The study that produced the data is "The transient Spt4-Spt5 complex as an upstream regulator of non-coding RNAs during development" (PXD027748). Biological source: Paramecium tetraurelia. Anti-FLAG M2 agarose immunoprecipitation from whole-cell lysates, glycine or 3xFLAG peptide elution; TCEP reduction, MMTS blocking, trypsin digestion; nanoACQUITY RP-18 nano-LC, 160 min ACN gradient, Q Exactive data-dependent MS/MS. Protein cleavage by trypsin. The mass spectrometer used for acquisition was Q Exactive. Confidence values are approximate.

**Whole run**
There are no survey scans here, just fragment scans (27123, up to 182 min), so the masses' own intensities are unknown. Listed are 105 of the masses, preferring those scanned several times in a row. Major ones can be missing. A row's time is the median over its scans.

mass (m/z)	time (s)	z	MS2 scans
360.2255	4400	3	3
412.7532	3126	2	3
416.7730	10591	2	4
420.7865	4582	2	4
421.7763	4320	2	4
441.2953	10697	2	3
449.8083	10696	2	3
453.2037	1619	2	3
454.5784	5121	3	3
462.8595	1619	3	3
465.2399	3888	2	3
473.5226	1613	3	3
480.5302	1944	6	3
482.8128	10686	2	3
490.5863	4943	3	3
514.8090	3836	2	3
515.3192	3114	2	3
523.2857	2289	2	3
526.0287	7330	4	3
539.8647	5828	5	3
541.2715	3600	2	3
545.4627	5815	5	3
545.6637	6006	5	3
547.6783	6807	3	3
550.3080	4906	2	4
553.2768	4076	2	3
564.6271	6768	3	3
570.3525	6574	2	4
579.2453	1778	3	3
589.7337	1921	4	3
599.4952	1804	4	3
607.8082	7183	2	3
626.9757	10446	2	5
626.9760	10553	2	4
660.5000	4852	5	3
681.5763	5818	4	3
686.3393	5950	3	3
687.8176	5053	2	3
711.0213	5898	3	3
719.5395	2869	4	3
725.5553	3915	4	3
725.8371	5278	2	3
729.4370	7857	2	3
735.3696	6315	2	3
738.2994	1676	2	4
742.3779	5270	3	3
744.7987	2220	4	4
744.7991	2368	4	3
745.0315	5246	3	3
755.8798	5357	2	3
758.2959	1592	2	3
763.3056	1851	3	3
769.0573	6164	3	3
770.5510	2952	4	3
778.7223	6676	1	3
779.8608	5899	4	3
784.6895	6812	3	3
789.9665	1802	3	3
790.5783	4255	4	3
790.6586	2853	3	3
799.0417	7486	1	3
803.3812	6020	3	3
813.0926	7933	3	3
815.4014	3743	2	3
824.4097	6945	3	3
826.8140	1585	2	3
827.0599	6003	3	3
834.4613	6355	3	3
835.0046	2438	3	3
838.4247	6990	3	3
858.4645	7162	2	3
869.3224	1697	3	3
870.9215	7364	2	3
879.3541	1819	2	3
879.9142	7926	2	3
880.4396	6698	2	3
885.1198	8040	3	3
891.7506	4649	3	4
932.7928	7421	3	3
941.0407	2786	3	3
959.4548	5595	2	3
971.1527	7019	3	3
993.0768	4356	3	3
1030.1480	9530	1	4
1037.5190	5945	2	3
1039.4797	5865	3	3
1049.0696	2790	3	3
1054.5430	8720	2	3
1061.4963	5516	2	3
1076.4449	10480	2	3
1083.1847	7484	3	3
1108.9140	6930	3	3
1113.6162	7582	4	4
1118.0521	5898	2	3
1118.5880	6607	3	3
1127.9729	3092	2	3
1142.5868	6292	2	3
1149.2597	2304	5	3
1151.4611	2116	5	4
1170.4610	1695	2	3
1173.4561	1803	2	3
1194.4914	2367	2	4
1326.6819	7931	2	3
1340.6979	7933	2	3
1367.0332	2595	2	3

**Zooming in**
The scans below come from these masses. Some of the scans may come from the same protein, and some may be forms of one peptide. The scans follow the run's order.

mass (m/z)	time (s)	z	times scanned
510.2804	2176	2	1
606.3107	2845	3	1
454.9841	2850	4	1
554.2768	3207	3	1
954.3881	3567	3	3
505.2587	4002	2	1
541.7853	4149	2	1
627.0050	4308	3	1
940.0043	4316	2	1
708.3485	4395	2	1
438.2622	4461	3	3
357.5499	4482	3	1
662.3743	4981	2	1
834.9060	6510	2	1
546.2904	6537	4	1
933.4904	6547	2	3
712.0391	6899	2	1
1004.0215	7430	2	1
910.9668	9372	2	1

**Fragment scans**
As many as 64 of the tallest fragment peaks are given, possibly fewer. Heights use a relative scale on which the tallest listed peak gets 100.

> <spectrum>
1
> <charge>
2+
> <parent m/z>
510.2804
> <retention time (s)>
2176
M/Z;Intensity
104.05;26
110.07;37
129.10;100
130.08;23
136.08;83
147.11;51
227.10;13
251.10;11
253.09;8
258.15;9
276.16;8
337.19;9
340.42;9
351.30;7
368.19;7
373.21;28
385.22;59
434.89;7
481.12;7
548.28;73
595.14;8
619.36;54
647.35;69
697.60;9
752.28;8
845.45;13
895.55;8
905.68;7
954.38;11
Annotated peaks: y1 at 147.11, y2 at 276.16, y3 at 373.21, b3 at 385.22, b4 at 548.28, b5 at 647.35, y1-18 at 129.10, y2-18 at 258.15, y7-18 at 845.45, b3-17 at 368.19, a5 at 619.36, internal PE at 227.10, imm Y at 136.08
Candidate sequences:
* RLDYVPEK	0.98

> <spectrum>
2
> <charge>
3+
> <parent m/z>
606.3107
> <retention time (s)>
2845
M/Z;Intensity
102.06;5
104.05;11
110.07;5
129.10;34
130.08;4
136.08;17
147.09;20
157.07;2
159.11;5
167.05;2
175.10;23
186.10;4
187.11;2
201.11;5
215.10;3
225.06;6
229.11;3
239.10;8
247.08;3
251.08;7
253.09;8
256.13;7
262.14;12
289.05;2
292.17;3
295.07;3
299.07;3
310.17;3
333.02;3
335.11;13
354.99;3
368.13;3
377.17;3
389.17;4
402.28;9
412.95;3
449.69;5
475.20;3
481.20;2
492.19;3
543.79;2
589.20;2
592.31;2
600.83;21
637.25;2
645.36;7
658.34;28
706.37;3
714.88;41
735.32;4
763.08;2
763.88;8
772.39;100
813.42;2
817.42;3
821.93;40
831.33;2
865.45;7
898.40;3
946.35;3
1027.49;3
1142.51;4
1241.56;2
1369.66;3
Annotated peaks: y3 at 402.28, y5 at 645.36, y10^2 at 600.83, y11^2 at 658.34, y12^2 at 714.88, y13^2 at 772.39, y14^2 at 821.93, y15^2 at 865.45, b4 at 389.17, y10-17^2 at 592.31, y12-17^2 at 706.37, y13-17^2 at 763.88, y14-17^2 at 813.42, b3-18 at 256.13, internal SV-28 at 159.11, internal SV at 187.11, internal VD at 215.10
Candidate sequences:
* SSVDIDNLRGDQDVKR	0.99

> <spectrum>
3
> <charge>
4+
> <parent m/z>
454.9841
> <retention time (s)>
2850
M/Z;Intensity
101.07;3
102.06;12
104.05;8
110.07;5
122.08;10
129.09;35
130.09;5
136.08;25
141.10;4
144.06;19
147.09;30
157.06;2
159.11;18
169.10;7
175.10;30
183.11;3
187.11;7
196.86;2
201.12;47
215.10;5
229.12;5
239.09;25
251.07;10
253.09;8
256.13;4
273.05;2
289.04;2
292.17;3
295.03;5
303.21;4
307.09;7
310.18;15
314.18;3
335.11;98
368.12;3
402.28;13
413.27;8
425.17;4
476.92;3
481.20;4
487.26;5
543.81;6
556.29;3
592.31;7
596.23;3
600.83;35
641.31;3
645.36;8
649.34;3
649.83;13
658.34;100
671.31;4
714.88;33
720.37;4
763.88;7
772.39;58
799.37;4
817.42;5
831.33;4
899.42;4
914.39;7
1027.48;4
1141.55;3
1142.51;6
The same neutral mass as scan 2, at another charge and at about the same time. Shared peaks include scan 2's y3, y5, y10^2, y11^2, y12^2 and y13^2.
Annotated peaks: y2 at 303.21, y3 at 402.28, y5 at 645.36, y7 at 817.42, y8^2 at 487.26, y9^2 at 543.81, y10^2 at 600.83, y11^2 at 658.34, y12^2 at 714.88, y12^3 at 476.92, y13^2 at 772.39, y5-18^2 at 314.18, y10-17^2 at 592.31, y11-18^2 at 649.34, y11-17^2 at 649.83, y13-17^2 at 763.88, b2-18 at 157.06, b3-18 at 256.13
Candidate sequences:
* SSVDIDNLRGDQDVKR	0.99

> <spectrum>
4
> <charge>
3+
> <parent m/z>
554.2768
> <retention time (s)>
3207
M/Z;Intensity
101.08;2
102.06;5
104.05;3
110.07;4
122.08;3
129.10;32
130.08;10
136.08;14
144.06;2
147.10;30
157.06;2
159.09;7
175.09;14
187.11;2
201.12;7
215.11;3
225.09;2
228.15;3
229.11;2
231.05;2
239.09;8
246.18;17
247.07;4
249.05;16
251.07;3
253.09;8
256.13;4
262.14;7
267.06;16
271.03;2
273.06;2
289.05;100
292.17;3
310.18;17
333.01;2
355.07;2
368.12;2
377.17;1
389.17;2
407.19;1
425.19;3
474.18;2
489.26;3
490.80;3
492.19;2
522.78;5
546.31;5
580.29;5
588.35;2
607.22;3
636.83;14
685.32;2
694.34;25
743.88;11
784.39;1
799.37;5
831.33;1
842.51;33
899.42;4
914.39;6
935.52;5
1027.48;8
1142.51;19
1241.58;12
Relative to scan 3, the neutral mass is about 156.10 Da lighter. Shifted by that mass, divided by the ion's charge: scan 3's y3 to 246.18 (y2 here), y10^2 to 522.78 (y9^2 here), y11^2 to 580.29 (y10^2 here), y12^2 to 636.83 (y11^2 here), y13^2 to 694.34 (y12^2 here).
Annotated peaks: y2 at 246.18, y9^2 at 522.78, y10^2 at 580.29, y11^2 at 636.83, y12^2 at 694.34, y13^2 at 743.88, b4 at 389.17, y1-17 at 130.08, b2-18 at 157.06, b3-18 at 256.13
Candidate sequences:
* SSVDIDNLRGDQDVK	0.90

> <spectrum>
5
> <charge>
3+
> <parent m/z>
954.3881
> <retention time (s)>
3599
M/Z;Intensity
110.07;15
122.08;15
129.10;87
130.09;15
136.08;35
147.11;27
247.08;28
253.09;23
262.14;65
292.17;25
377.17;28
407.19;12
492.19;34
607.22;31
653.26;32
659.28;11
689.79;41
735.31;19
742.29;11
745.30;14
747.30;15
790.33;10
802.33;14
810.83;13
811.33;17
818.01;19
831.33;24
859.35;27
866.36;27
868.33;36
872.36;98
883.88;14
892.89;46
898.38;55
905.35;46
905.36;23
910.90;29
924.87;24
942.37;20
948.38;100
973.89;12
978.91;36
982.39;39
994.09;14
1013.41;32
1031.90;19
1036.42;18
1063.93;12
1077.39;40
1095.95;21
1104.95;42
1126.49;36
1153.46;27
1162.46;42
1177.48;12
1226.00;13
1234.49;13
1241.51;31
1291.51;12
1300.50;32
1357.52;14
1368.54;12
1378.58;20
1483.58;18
Annotated peaks: nothing assigned
Candidate sequences: no peptide assigned

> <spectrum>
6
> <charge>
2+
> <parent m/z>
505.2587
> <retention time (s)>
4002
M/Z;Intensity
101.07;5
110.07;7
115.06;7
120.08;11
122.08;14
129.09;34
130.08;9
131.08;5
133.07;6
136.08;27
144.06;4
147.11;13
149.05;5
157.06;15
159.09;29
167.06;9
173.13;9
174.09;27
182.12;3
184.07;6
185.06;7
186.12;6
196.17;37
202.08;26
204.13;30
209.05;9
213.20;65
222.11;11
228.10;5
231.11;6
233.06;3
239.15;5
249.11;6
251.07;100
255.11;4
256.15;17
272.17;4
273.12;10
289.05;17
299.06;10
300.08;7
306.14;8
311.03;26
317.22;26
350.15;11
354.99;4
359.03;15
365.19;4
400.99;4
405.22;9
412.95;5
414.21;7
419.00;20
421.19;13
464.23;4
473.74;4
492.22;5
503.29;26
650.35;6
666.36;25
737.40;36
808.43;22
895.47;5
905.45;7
Annotated peaks: y1 at 147.11, y2 at 204.13, y3 at 317.22, y4 at 503.29, y5 at 666.36, y6 at 737.40, y7 at 808.43, y8 at 895.47, b2 at 202.08, b3 at 273.12, y1-17 at 130.08, b2-18 at 184.07, b3-18 at 255.11, a2 at 174.09, internal AAY at 306.14, internal AYW at 421.19, internal AAYW at 492.22, imm Y at 136.08, imm W at 159.09
Candidate sequences:
* NSAAYWLGK	0.99

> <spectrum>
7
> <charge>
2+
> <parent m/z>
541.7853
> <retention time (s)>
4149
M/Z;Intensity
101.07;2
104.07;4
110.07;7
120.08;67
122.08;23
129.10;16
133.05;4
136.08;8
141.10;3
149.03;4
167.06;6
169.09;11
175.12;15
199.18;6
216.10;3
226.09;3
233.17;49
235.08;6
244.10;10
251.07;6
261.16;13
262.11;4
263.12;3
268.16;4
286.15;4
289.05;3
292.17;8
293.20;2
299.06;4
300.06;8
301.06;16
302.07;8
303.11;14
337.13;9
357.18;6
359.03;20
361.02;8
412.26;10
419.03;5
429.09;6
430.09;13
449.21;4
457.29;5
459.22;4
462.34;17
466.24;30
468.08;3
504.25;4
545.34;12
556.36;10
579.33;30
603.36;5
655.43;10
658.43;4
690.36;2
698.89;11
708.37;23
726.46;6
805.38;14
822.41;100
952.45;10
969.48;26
Annotated peaks: y1 at 175.12, y3 at 466.24, y4 at 579.33, y5 at 708.37, y6 at 822.41, y7 at 969.48, b2 at 261.16, b4 at 504.25, y2-17 at 286.15, y3-17 at 449.21, y5-18 at 690.36, y6-17 at 805.38, y7-17 at 952.45, a2 at 233.17, internal NEI at 357.18, imm F at 120.08, imm Y at 136.08
Candidate sequences:
* LFNEIYQR	0.98

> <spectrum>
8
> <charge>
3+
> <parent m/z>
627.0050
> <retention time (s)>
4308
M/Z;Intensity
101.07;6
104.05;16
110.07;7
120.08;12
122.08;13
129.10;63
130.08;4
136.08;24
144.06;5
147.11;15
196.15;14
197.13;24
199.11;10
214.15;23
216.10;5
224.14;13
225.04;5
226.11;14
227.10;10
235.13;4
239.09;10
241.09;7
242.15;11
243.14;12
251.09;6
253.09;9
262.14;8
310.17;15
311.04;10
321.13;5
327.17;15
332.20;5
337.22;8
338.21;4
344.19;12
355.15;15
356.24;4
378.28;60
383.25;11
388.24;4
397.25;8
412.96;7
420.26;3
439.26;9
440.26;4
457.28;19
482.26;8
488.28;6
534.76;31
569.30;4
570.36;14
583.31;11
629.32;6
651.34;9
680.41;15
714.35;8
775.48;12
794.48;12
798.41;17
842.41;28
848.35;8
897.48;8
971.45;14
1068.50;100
Annotated peaks: y1 at 147.11, y2 at 310.17, y4 at 482.26, y5 at 583.31, y6 at 714.35, y8 at 842.41, y9 at 971.45, y10 at 1068.50, y10^2 at 534.76, b2 at 242.15, y1-18 at 129.10, b2-18 at 224.14, b3-18 at 337.22, b3-17 at 338.21, b4-17 at 439.26, b6-18 at 680.41, b7-17 at 794.48, b7-18^2 at 397.25, a1 at 101.07, a2 at 214.15, internal TN at 216.10, internal TNK at 344.19, internal ITNK at 457.28, imm M at 104.05, imm Y at 136.08
Candidate sequences:
* QLITNKIPEGAMTTAYK	0.99

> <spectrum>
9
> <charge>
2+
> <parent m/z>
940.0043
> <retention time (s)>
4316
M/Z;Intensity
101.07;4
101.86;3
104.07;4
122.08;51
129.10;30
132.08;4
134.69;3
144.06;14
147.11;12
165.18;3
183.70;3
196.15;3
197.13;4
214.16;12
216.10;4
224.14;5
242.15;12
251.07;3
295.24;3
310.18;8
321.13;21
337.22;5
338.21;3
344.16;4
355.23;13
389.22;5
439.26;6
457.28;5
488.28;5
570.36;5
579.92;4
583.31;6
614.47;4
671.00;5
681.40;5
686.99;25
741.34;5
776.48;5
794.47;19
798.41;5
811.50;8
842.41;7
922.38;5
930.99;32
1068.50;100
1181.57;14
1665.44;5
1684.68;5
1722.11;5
Same neutral mass as scan 8, in a different charge state and at about the same time. The peaks in common include that scan's b2, y1, y2, y5, y8 and y10.
Annotated peaks: y1 at 147.11, y2 at 310.18, y5 at 583.31, y8 at 842.41, y10 at 1068.50, y11 at 1181.57, b2 at 242.15, b3 at 355.23, b7 at 811.50, y1-18 at 129.10, b2-18 at 224.14, b3-18 at 337.22, b3-17 at 338.21, b4-17 at 439.26, b6-17 at 681.40, b7-17 at 794.47, a2 at 214.16, parent-18^2 at 930.99, internal TN at 216.10
Candidate sequences:
* QLITNKIPEGAMTTAYK	0.99

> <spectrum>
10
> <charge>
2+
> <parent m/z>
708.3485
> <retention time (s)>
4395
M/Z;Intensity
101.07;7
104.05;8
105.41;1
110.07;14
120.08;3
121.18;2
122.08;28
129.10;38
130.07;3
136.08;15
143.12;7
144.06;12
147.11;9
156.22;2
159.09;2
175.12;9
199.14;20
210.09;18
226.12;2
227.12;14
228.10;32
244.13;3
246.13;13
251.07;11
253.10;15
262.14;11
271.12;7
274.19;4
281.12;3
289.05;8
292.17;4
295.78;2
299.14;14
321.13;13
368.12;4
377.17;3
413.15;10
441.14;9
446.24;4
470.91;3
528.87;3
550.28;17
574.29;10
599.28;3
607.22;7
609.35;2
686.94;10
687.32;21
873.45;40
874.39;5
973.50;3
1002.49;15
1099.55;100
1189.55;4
Annotated peaks: y1 at 175.12, y4 at 446.24, y5 at 574.29, y7 at 873.45, y8 at 1002.49, y9 at 1099.55, y9^2 at 550.28, b3-18 at 228.10, b4-18 at 299.14, imm Q at 101.07, imm W at 159.09
Candidate sequences:
* GSTAPEWLQAEAR	0.99

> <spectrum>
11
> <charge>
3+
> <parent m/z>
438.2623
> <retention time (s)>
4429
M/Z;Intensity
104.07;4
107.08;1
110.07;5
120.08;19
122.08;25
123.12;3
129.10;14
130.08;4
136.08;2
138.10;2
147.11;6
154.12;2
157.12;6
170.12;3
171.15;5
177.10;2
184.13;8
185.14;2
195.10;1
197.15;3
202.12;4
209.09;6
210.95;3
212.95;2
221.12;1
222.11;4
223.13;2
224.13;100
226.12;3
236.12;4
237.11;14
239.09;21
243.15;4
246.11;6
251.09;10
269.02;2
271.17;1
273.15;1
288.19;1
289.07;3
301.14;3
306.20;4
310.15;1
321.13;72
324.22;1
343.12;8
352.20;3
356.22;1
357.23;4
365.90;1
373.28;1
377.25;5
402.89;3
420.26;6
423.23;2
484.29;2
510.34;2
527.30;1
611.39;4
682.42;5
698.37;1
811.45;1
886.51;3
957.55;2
Annotated peaks: y1 at 147.11, y3 at 373.28, y4 at 510.34, y5 at 611.39, y6 at 682.42, y8 at 886.51, y9 at 957.55, b2 at 243.15, b3 at 356.22, b5 at 484.29, b10^2 at 527.30, y1-18 at 129.10, y1-17 at 130.08, b2-17 at 226.12, imm H at 110.07, imm F at 120.08
Candidate sequences:
* NKIAGFATHLLK	0.90

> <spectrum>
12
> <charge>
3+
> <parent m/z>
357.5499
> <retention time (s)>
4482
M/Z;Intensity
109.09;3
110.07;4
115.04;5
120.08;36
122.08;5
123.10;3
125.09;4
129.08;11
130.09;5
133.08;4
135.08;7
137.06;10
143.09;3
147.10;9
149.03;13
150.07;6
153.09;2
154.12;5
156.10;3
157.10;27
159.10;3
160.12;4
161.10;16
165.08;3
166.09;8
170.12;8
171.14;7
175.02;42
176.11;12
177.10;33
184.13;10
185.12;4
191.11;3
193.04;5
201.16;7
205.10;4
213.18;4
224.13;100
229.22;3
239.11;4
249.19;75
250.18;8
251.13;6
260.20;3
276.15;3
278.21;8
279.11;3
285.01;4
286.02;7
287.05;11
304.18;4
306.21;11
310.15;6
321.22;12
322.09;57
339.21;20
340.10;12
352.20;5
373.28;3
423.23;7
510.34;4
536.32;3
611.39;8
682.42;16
Against scan 11, the neutral mass is about 242.14 Da lighter. Recurring here: that scan's y3, y4, y5 and y6.
Annotated peaks: y2 at 260.20, y3 at 373.28, y4 at 510.34, y5 at 611.39, y6 at 682.42, imm H at 110.07, imm F at 120.08
Candidate sequences:
* IAGFATHLLK	0.90

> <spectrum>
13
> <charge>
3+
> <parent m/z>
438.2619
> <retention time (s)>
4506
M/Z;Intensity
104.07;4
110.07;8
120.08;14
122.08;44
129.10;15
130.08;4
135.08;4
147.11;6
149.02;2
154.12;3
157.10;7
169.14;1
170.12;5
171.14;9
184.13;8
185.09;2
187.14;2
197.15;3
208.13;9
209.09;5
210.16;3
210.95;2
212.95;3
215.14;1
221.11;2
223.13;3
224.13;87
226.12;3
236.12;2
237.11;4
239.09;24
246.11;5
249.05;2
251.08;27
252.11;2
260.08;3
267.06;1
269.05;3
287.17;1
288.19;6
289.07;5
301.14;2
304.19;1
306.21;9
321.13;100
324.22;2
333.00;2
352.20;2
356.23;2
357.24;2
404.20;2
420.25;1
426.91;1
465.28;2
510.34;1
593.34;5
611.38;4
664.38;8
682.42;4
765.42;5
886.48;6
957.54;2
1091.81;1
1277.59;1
Same precursor as scan 11. The peaks in common include scan 11's b3, y1, y4, y5, y6 and y9.
Annotated peaks: y1 at 147.11, y3^2 at 187.14, y4 at 510.34, y5 at 611.38, y6 at 682.42, y9 at 957.54, b3 at 356.23, y1-18 at 129.10, b2-17 at 226.12, imm H at 110.07, imm F at 120.08
Candidate sequences:
* NKIAGFATHLLK	0.90

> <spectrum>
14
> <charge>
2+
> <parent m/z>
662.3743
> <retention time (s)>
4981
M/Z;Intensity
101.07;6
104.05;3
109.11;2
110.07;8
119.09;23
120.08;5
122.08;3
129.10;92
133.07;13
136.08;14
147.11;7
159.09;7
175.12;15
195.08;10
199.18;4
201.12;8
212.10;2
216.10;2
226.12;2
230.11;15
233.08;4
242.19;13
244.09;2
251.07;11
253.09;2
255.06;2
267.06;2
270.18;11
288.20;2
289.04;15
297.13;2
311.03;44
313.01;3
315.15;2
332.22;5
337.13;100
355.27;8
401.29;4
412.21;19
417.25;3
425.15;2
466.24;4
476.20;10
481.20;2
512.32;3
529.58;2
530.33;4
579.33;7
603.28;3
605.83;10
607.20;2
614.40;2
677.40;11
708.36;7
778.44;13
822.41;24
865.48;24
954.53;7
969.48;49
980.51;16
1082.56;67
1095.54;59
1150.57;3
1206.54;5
Compared with scan 7, the neutral mass is about 241.18 Da heavier. The peaks in common include scan 7's y1, y3, y4, y5, y6 and y7.
Annotated peaks: y1 at 175.12, y3 at 466.24, y4 at 579.33, y5 at 708.36, y6 at 822.41, y7 at 969.48, y8 at 1082.56, y9^2 at 605.83, b2 at 242.19, b3 at 355.27, imm Q at 101.07, imm F at 120.08, imm Y at 136.08
Candidate sequences:
* LKLFNEIYQR	0.99

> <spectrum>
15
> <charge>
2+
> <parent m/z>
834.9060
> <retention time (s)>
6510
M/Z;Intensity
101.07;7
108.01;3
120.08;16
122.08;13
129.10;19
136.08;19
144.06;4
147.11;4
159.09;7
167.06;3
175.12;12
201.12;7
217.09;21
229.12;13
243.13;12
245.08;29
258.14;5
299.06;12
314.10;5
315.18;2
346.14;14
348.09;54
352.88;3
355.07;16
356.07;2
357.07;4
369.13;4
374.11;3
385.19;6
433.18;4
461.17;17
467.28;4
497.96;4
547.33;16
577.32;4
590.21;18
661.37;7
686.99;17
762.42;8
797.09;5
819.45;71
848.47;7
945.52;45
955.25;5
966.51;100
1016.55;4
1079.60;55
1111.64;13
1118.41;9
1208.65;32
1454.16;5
Annotated peaks: y1 at 175.12, y4 at 547.33, y5 at 661.37, y6 at 762.42, y7 at 819.45, y8 at 966.51, y9 at 1079.60, y10 at 1208.65, b2 at 245.08, b3 at 348.09, b4 at 461.17, b5 at 590.21, internal LE at 243.13, internal ECL at 346.14, imm F at 120.08
Candidate sequences:
* DECLELFGTNPFKR	0.99

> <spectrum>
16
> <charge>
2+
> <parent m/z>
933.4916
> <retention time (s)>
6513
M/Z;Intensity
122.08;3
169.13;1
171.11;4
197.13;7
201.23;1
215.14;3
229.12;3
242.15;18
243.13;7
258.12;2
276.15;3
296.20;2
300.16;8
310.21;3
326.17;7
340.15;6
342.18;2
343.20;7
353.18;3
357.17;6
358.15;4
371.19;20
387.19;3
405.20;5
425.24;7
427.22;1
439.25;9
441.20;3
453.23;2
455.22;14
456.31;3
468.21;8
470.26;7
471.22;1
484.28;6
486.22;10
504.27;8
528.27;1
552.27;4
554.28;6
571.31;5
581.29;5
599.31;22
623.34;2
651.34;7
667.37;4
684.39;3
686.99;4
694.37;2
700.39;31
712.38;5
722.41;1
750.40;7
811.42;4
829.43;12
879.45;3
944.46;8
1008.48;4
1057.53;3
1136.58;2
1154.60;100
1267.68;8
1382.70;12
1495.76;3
Annotated peaks: y2 at 276.15, y3 at 405.20, y4 at 504.27, y6 at 700.39, y7 at 829.43, y8 at 944.46, y9 at 1057.53, y10 at 1154.60, y11 at 1267.68, y12 at 1382.70, b3 at 242.15, b4 at 371.19, b5 at 484.28, b6 at 599.31, b7 at 712.38, y3-18 at 387.19, y7-18 at 811.42, y10-18 at 1136.58, b4-18 at 353.18, b6-18 at 581.29, b7-18 at 694.37, a4 at 343.20, a6 at 571.31, a7 at 684.39, internal PV-28 at 169.13, internal GL at 171.11, internal PV at 197.13, internal ID at 229.12, internal PVV at 296.20, internal GLE at 300.16, internal DIP at 326.17, internal EPVV at 425.24, internal IDIP at 439.25, internal PIDEP at 552.27, internal PVVEE at 554.28, internal PIDEPV at 651.34
Candidate sequences:
* AGLEIDIPIDEPVVEEK	0.99

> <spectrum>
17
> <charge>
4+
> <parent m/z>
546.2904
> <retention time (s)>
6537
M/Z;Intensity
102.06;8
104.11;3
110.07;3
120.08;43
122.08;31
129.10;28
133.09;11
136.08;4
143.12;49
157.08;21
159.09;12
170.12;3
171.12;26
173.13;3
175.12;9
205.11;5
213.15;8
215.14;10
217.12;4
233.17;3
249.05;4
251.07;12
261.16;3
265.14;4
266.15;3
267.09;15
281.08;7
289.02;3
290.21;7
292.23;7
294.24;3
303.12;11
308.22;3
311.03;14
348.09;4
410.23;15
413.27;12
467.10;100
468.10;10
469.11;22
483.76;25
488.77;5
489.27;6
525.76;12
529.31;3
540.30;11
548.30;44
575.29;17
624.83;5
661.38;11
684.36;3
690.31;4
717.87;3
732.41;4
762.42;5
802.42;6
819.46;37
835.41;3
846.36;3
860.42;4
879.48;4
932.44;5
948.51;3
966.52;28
Annotated peaks: y1 at 175.12, y5 at 661.38, y6 at 762.42, y7 at 819.46, y7^2 at 410.23, y8 at 966.52, y8^2 at 483.76, y9^2 at 540.30, b8 at 860.42, y7-17 at 802.42, y8-18 at 948.51, a2 at 143.12, internal DEC at 348.09, imm E at 102.06, imm F at 120.08
Candidate sequences:
* AVLTKDECLELFGTNPFKR with an M+1 precursor	0.90

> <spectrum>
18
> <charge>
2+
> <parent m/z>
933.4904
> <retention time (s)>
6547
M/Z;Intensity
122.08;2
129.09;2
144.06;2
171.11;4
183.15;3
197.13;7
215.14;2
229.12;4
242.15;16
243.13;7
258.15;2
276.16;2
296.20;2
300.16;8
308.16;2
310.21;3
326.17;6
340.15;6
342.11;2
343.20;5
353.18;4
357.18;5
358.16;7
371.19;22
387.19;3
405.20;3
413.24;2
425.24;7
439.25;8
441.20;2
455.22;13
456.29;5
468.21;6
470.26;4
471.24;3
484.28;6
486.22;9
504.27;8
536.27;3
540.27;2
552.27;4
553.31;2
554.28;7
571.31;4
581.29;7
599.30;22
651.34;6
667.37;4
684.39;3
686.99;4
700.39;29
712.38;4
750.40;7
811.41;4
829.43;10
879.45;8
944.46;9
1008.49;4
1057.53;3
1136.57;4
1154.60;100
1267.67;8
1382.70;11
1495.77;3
The same precursor as scan 16. Shared peaks include scan 16's y4, y6, y7, y8, y9, y10, y11 and y12.
Annotated peaks: y2 at 276.16, y3 at 405.20, y4 at 504.27, y6 at 700.39, y7 at 829.43, y8 at 944.46, y9 at 1057.53, y10 at 1154.60, y11 at 1267.67, y12 at 1382.70, y13 at 1495.77, b3 at 242.15, b4 at 371.19, b5 at 484.28, b6 at 599.30, b7 at 712.38, y2-18 at 258.15, y3-18 at 387.19, y7-18 at 811.41, y10-18 at 1136.57, b4-18 at 353.18, b6-18 at 581.29, a4 at 343.20, a6 at 571.31, a7 at 684.39, internal GL at 171.11, internal PV at 197.13, internal ID at 229.12, internal PVV at 296.20, internal GLE at 300.16, internal DIP at 326.17, internal EID-18 at 340.15, internal EID at 358.16, internal GLEI at 413.24, internal EPVV at 425.24, internal IDIP at 439.25, internal DEPV at 441.20, internal PVVEE at 554.28, internal PIDEPV at 651.34
Candidate sequences:
* AGLEIDIPIDEPVVEEK	0.99

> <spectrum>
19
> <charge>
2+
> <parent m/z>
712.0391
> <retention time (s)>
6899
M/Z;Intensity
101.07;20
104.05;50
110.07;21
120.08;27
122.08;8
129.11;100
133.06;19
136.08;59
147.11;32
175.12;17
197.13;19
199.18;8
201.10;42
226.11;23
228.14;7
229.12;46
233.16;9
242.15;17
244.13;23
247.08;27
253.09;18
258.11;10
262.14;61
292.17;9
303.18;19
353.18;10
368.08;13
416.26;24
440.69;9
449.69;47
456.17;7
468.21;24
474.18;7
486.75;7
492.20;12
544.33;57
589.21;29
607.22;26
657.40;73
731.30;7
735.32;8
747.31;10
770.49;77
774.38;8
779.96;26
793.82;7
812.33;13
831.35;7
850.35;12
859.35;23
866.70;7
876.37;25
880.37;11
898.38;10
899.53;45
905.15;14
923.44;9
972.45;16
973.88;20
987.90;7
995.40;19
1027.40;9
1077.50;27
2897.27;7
Annotated peaks: nothing assigned
Candidate sequences: no reliable match

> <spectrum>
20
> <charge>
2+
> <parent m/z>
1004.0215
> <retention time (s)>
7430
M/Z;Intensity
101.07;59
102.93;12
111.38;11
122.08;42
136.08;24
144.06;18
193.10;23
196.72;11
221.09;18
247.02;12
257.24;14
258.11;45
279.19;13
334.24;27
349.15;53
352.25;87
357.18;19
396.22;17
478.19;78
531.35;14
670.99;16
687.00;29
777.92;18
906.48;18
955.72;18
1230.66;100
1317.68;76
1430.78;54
Annotated peaks: y7 at 906.48, y10 at 1230.66, y11 at 1317.68, y12 at 1430.78, b2 at 221.09, b3 at 349.15, b4 at 478.19, a2 at 193.10, internal QE at 258.11, internal QEV at 357.18, imm Q at 101.07, imm Y at 136.08
Candidate sequences:
* GYQEVISPNIFNAQLWK	0.90

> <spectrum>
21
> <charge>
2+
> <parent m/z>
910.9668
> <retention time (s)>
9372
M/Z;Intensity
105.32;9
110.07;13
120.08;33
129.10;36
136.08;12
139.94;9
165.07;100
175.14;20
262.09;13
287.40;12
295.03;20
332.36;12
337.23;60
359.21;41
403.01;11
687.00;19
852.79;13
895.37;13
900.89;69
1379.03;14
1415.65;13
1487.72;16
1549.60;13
Annotated peaks: nothing assigned
Candidate sequences: unknown

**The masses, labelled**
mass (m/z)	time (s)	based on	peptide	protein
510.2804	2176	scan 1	RLDYVPEK	40S ribosomal protein S17 (A0ED58)
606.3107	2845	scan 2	SSVDIDNLRGDQDVKR	40S ribosomal protein S17 (A0ED58)
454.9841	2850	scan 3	SSVDIDNLRGDQDVKR	40S ribosomal protein S17 (A0ED58)
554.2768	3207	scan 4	SSVDIDNLRGDQDVK	40S ribosomal protein S17 (A0ED58)
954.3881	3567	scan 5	unlabelled	-
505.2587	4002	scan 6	NSAAYWLGK	threonine--tRNA ligase (A0DRB1)
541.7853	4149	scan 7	LFNEIYQR	threonine--tRNA ligase (A0DRB1)
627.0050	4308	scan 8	QLITNKIPEGAMTTAYK	threonine--tRNA ligase (A0DRB1)
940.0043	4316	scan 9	QLITNKIPEGAMTTAYK	threonine--tRNA ligase (A0DRB1)
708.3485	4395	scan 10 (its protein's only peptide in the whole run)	GSTAPEWLQAEAR	Uncharacterized protein (A0BVT2) (rests on one peptide)
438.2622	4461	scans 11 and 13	NKIAGFATHLLK	40S ribosomal protein S17 (A0ED58)
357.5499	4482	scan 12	IAGFATHLLK	40S ribosomal protein S17 (A0ED58)
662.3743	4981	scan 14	LKLFNEIYQR	threonine--tRNA ligase (A0DRB1)
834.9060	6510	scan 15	DECLELFGTNPFKR	threonine--tRNA ligase (A0DRB1)
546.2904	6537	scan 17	AVLTKDECLELFGTNPFKR with an M+1 precursor	threonine--tRNA ligase (A0DRB1)
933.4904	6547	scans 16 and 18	AGLEIDIPIDEPVVEEK	40S ribosomal protein S17 (A0ED58)
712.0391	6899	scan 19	unlabelled	-
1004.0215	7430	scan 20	GYQEVISPNIFNAQLWK	threonine--tRNA ligase (A0DRB1)
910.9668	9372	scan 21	unlabelled	-

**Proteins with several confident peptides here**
- Scans 1, 2, 3, 4, 11, 12, 13, 16 and 18: 6 peptides of 40S ribosomal protein S17 (GSPATT00004094001, A0ED58). These scans cover residues 88-99, 121-144 and 149-165 of its 178 residues.
- Scans 6, 7, 8, 9, 14, 15, 17 and 20: 7 peptides of threonine--tRNA ligase (GSPATT00019295001, A0DRB1). These scans cover residues 38-47, 225-260, 287-295 and 375-391 of its 1348 residues.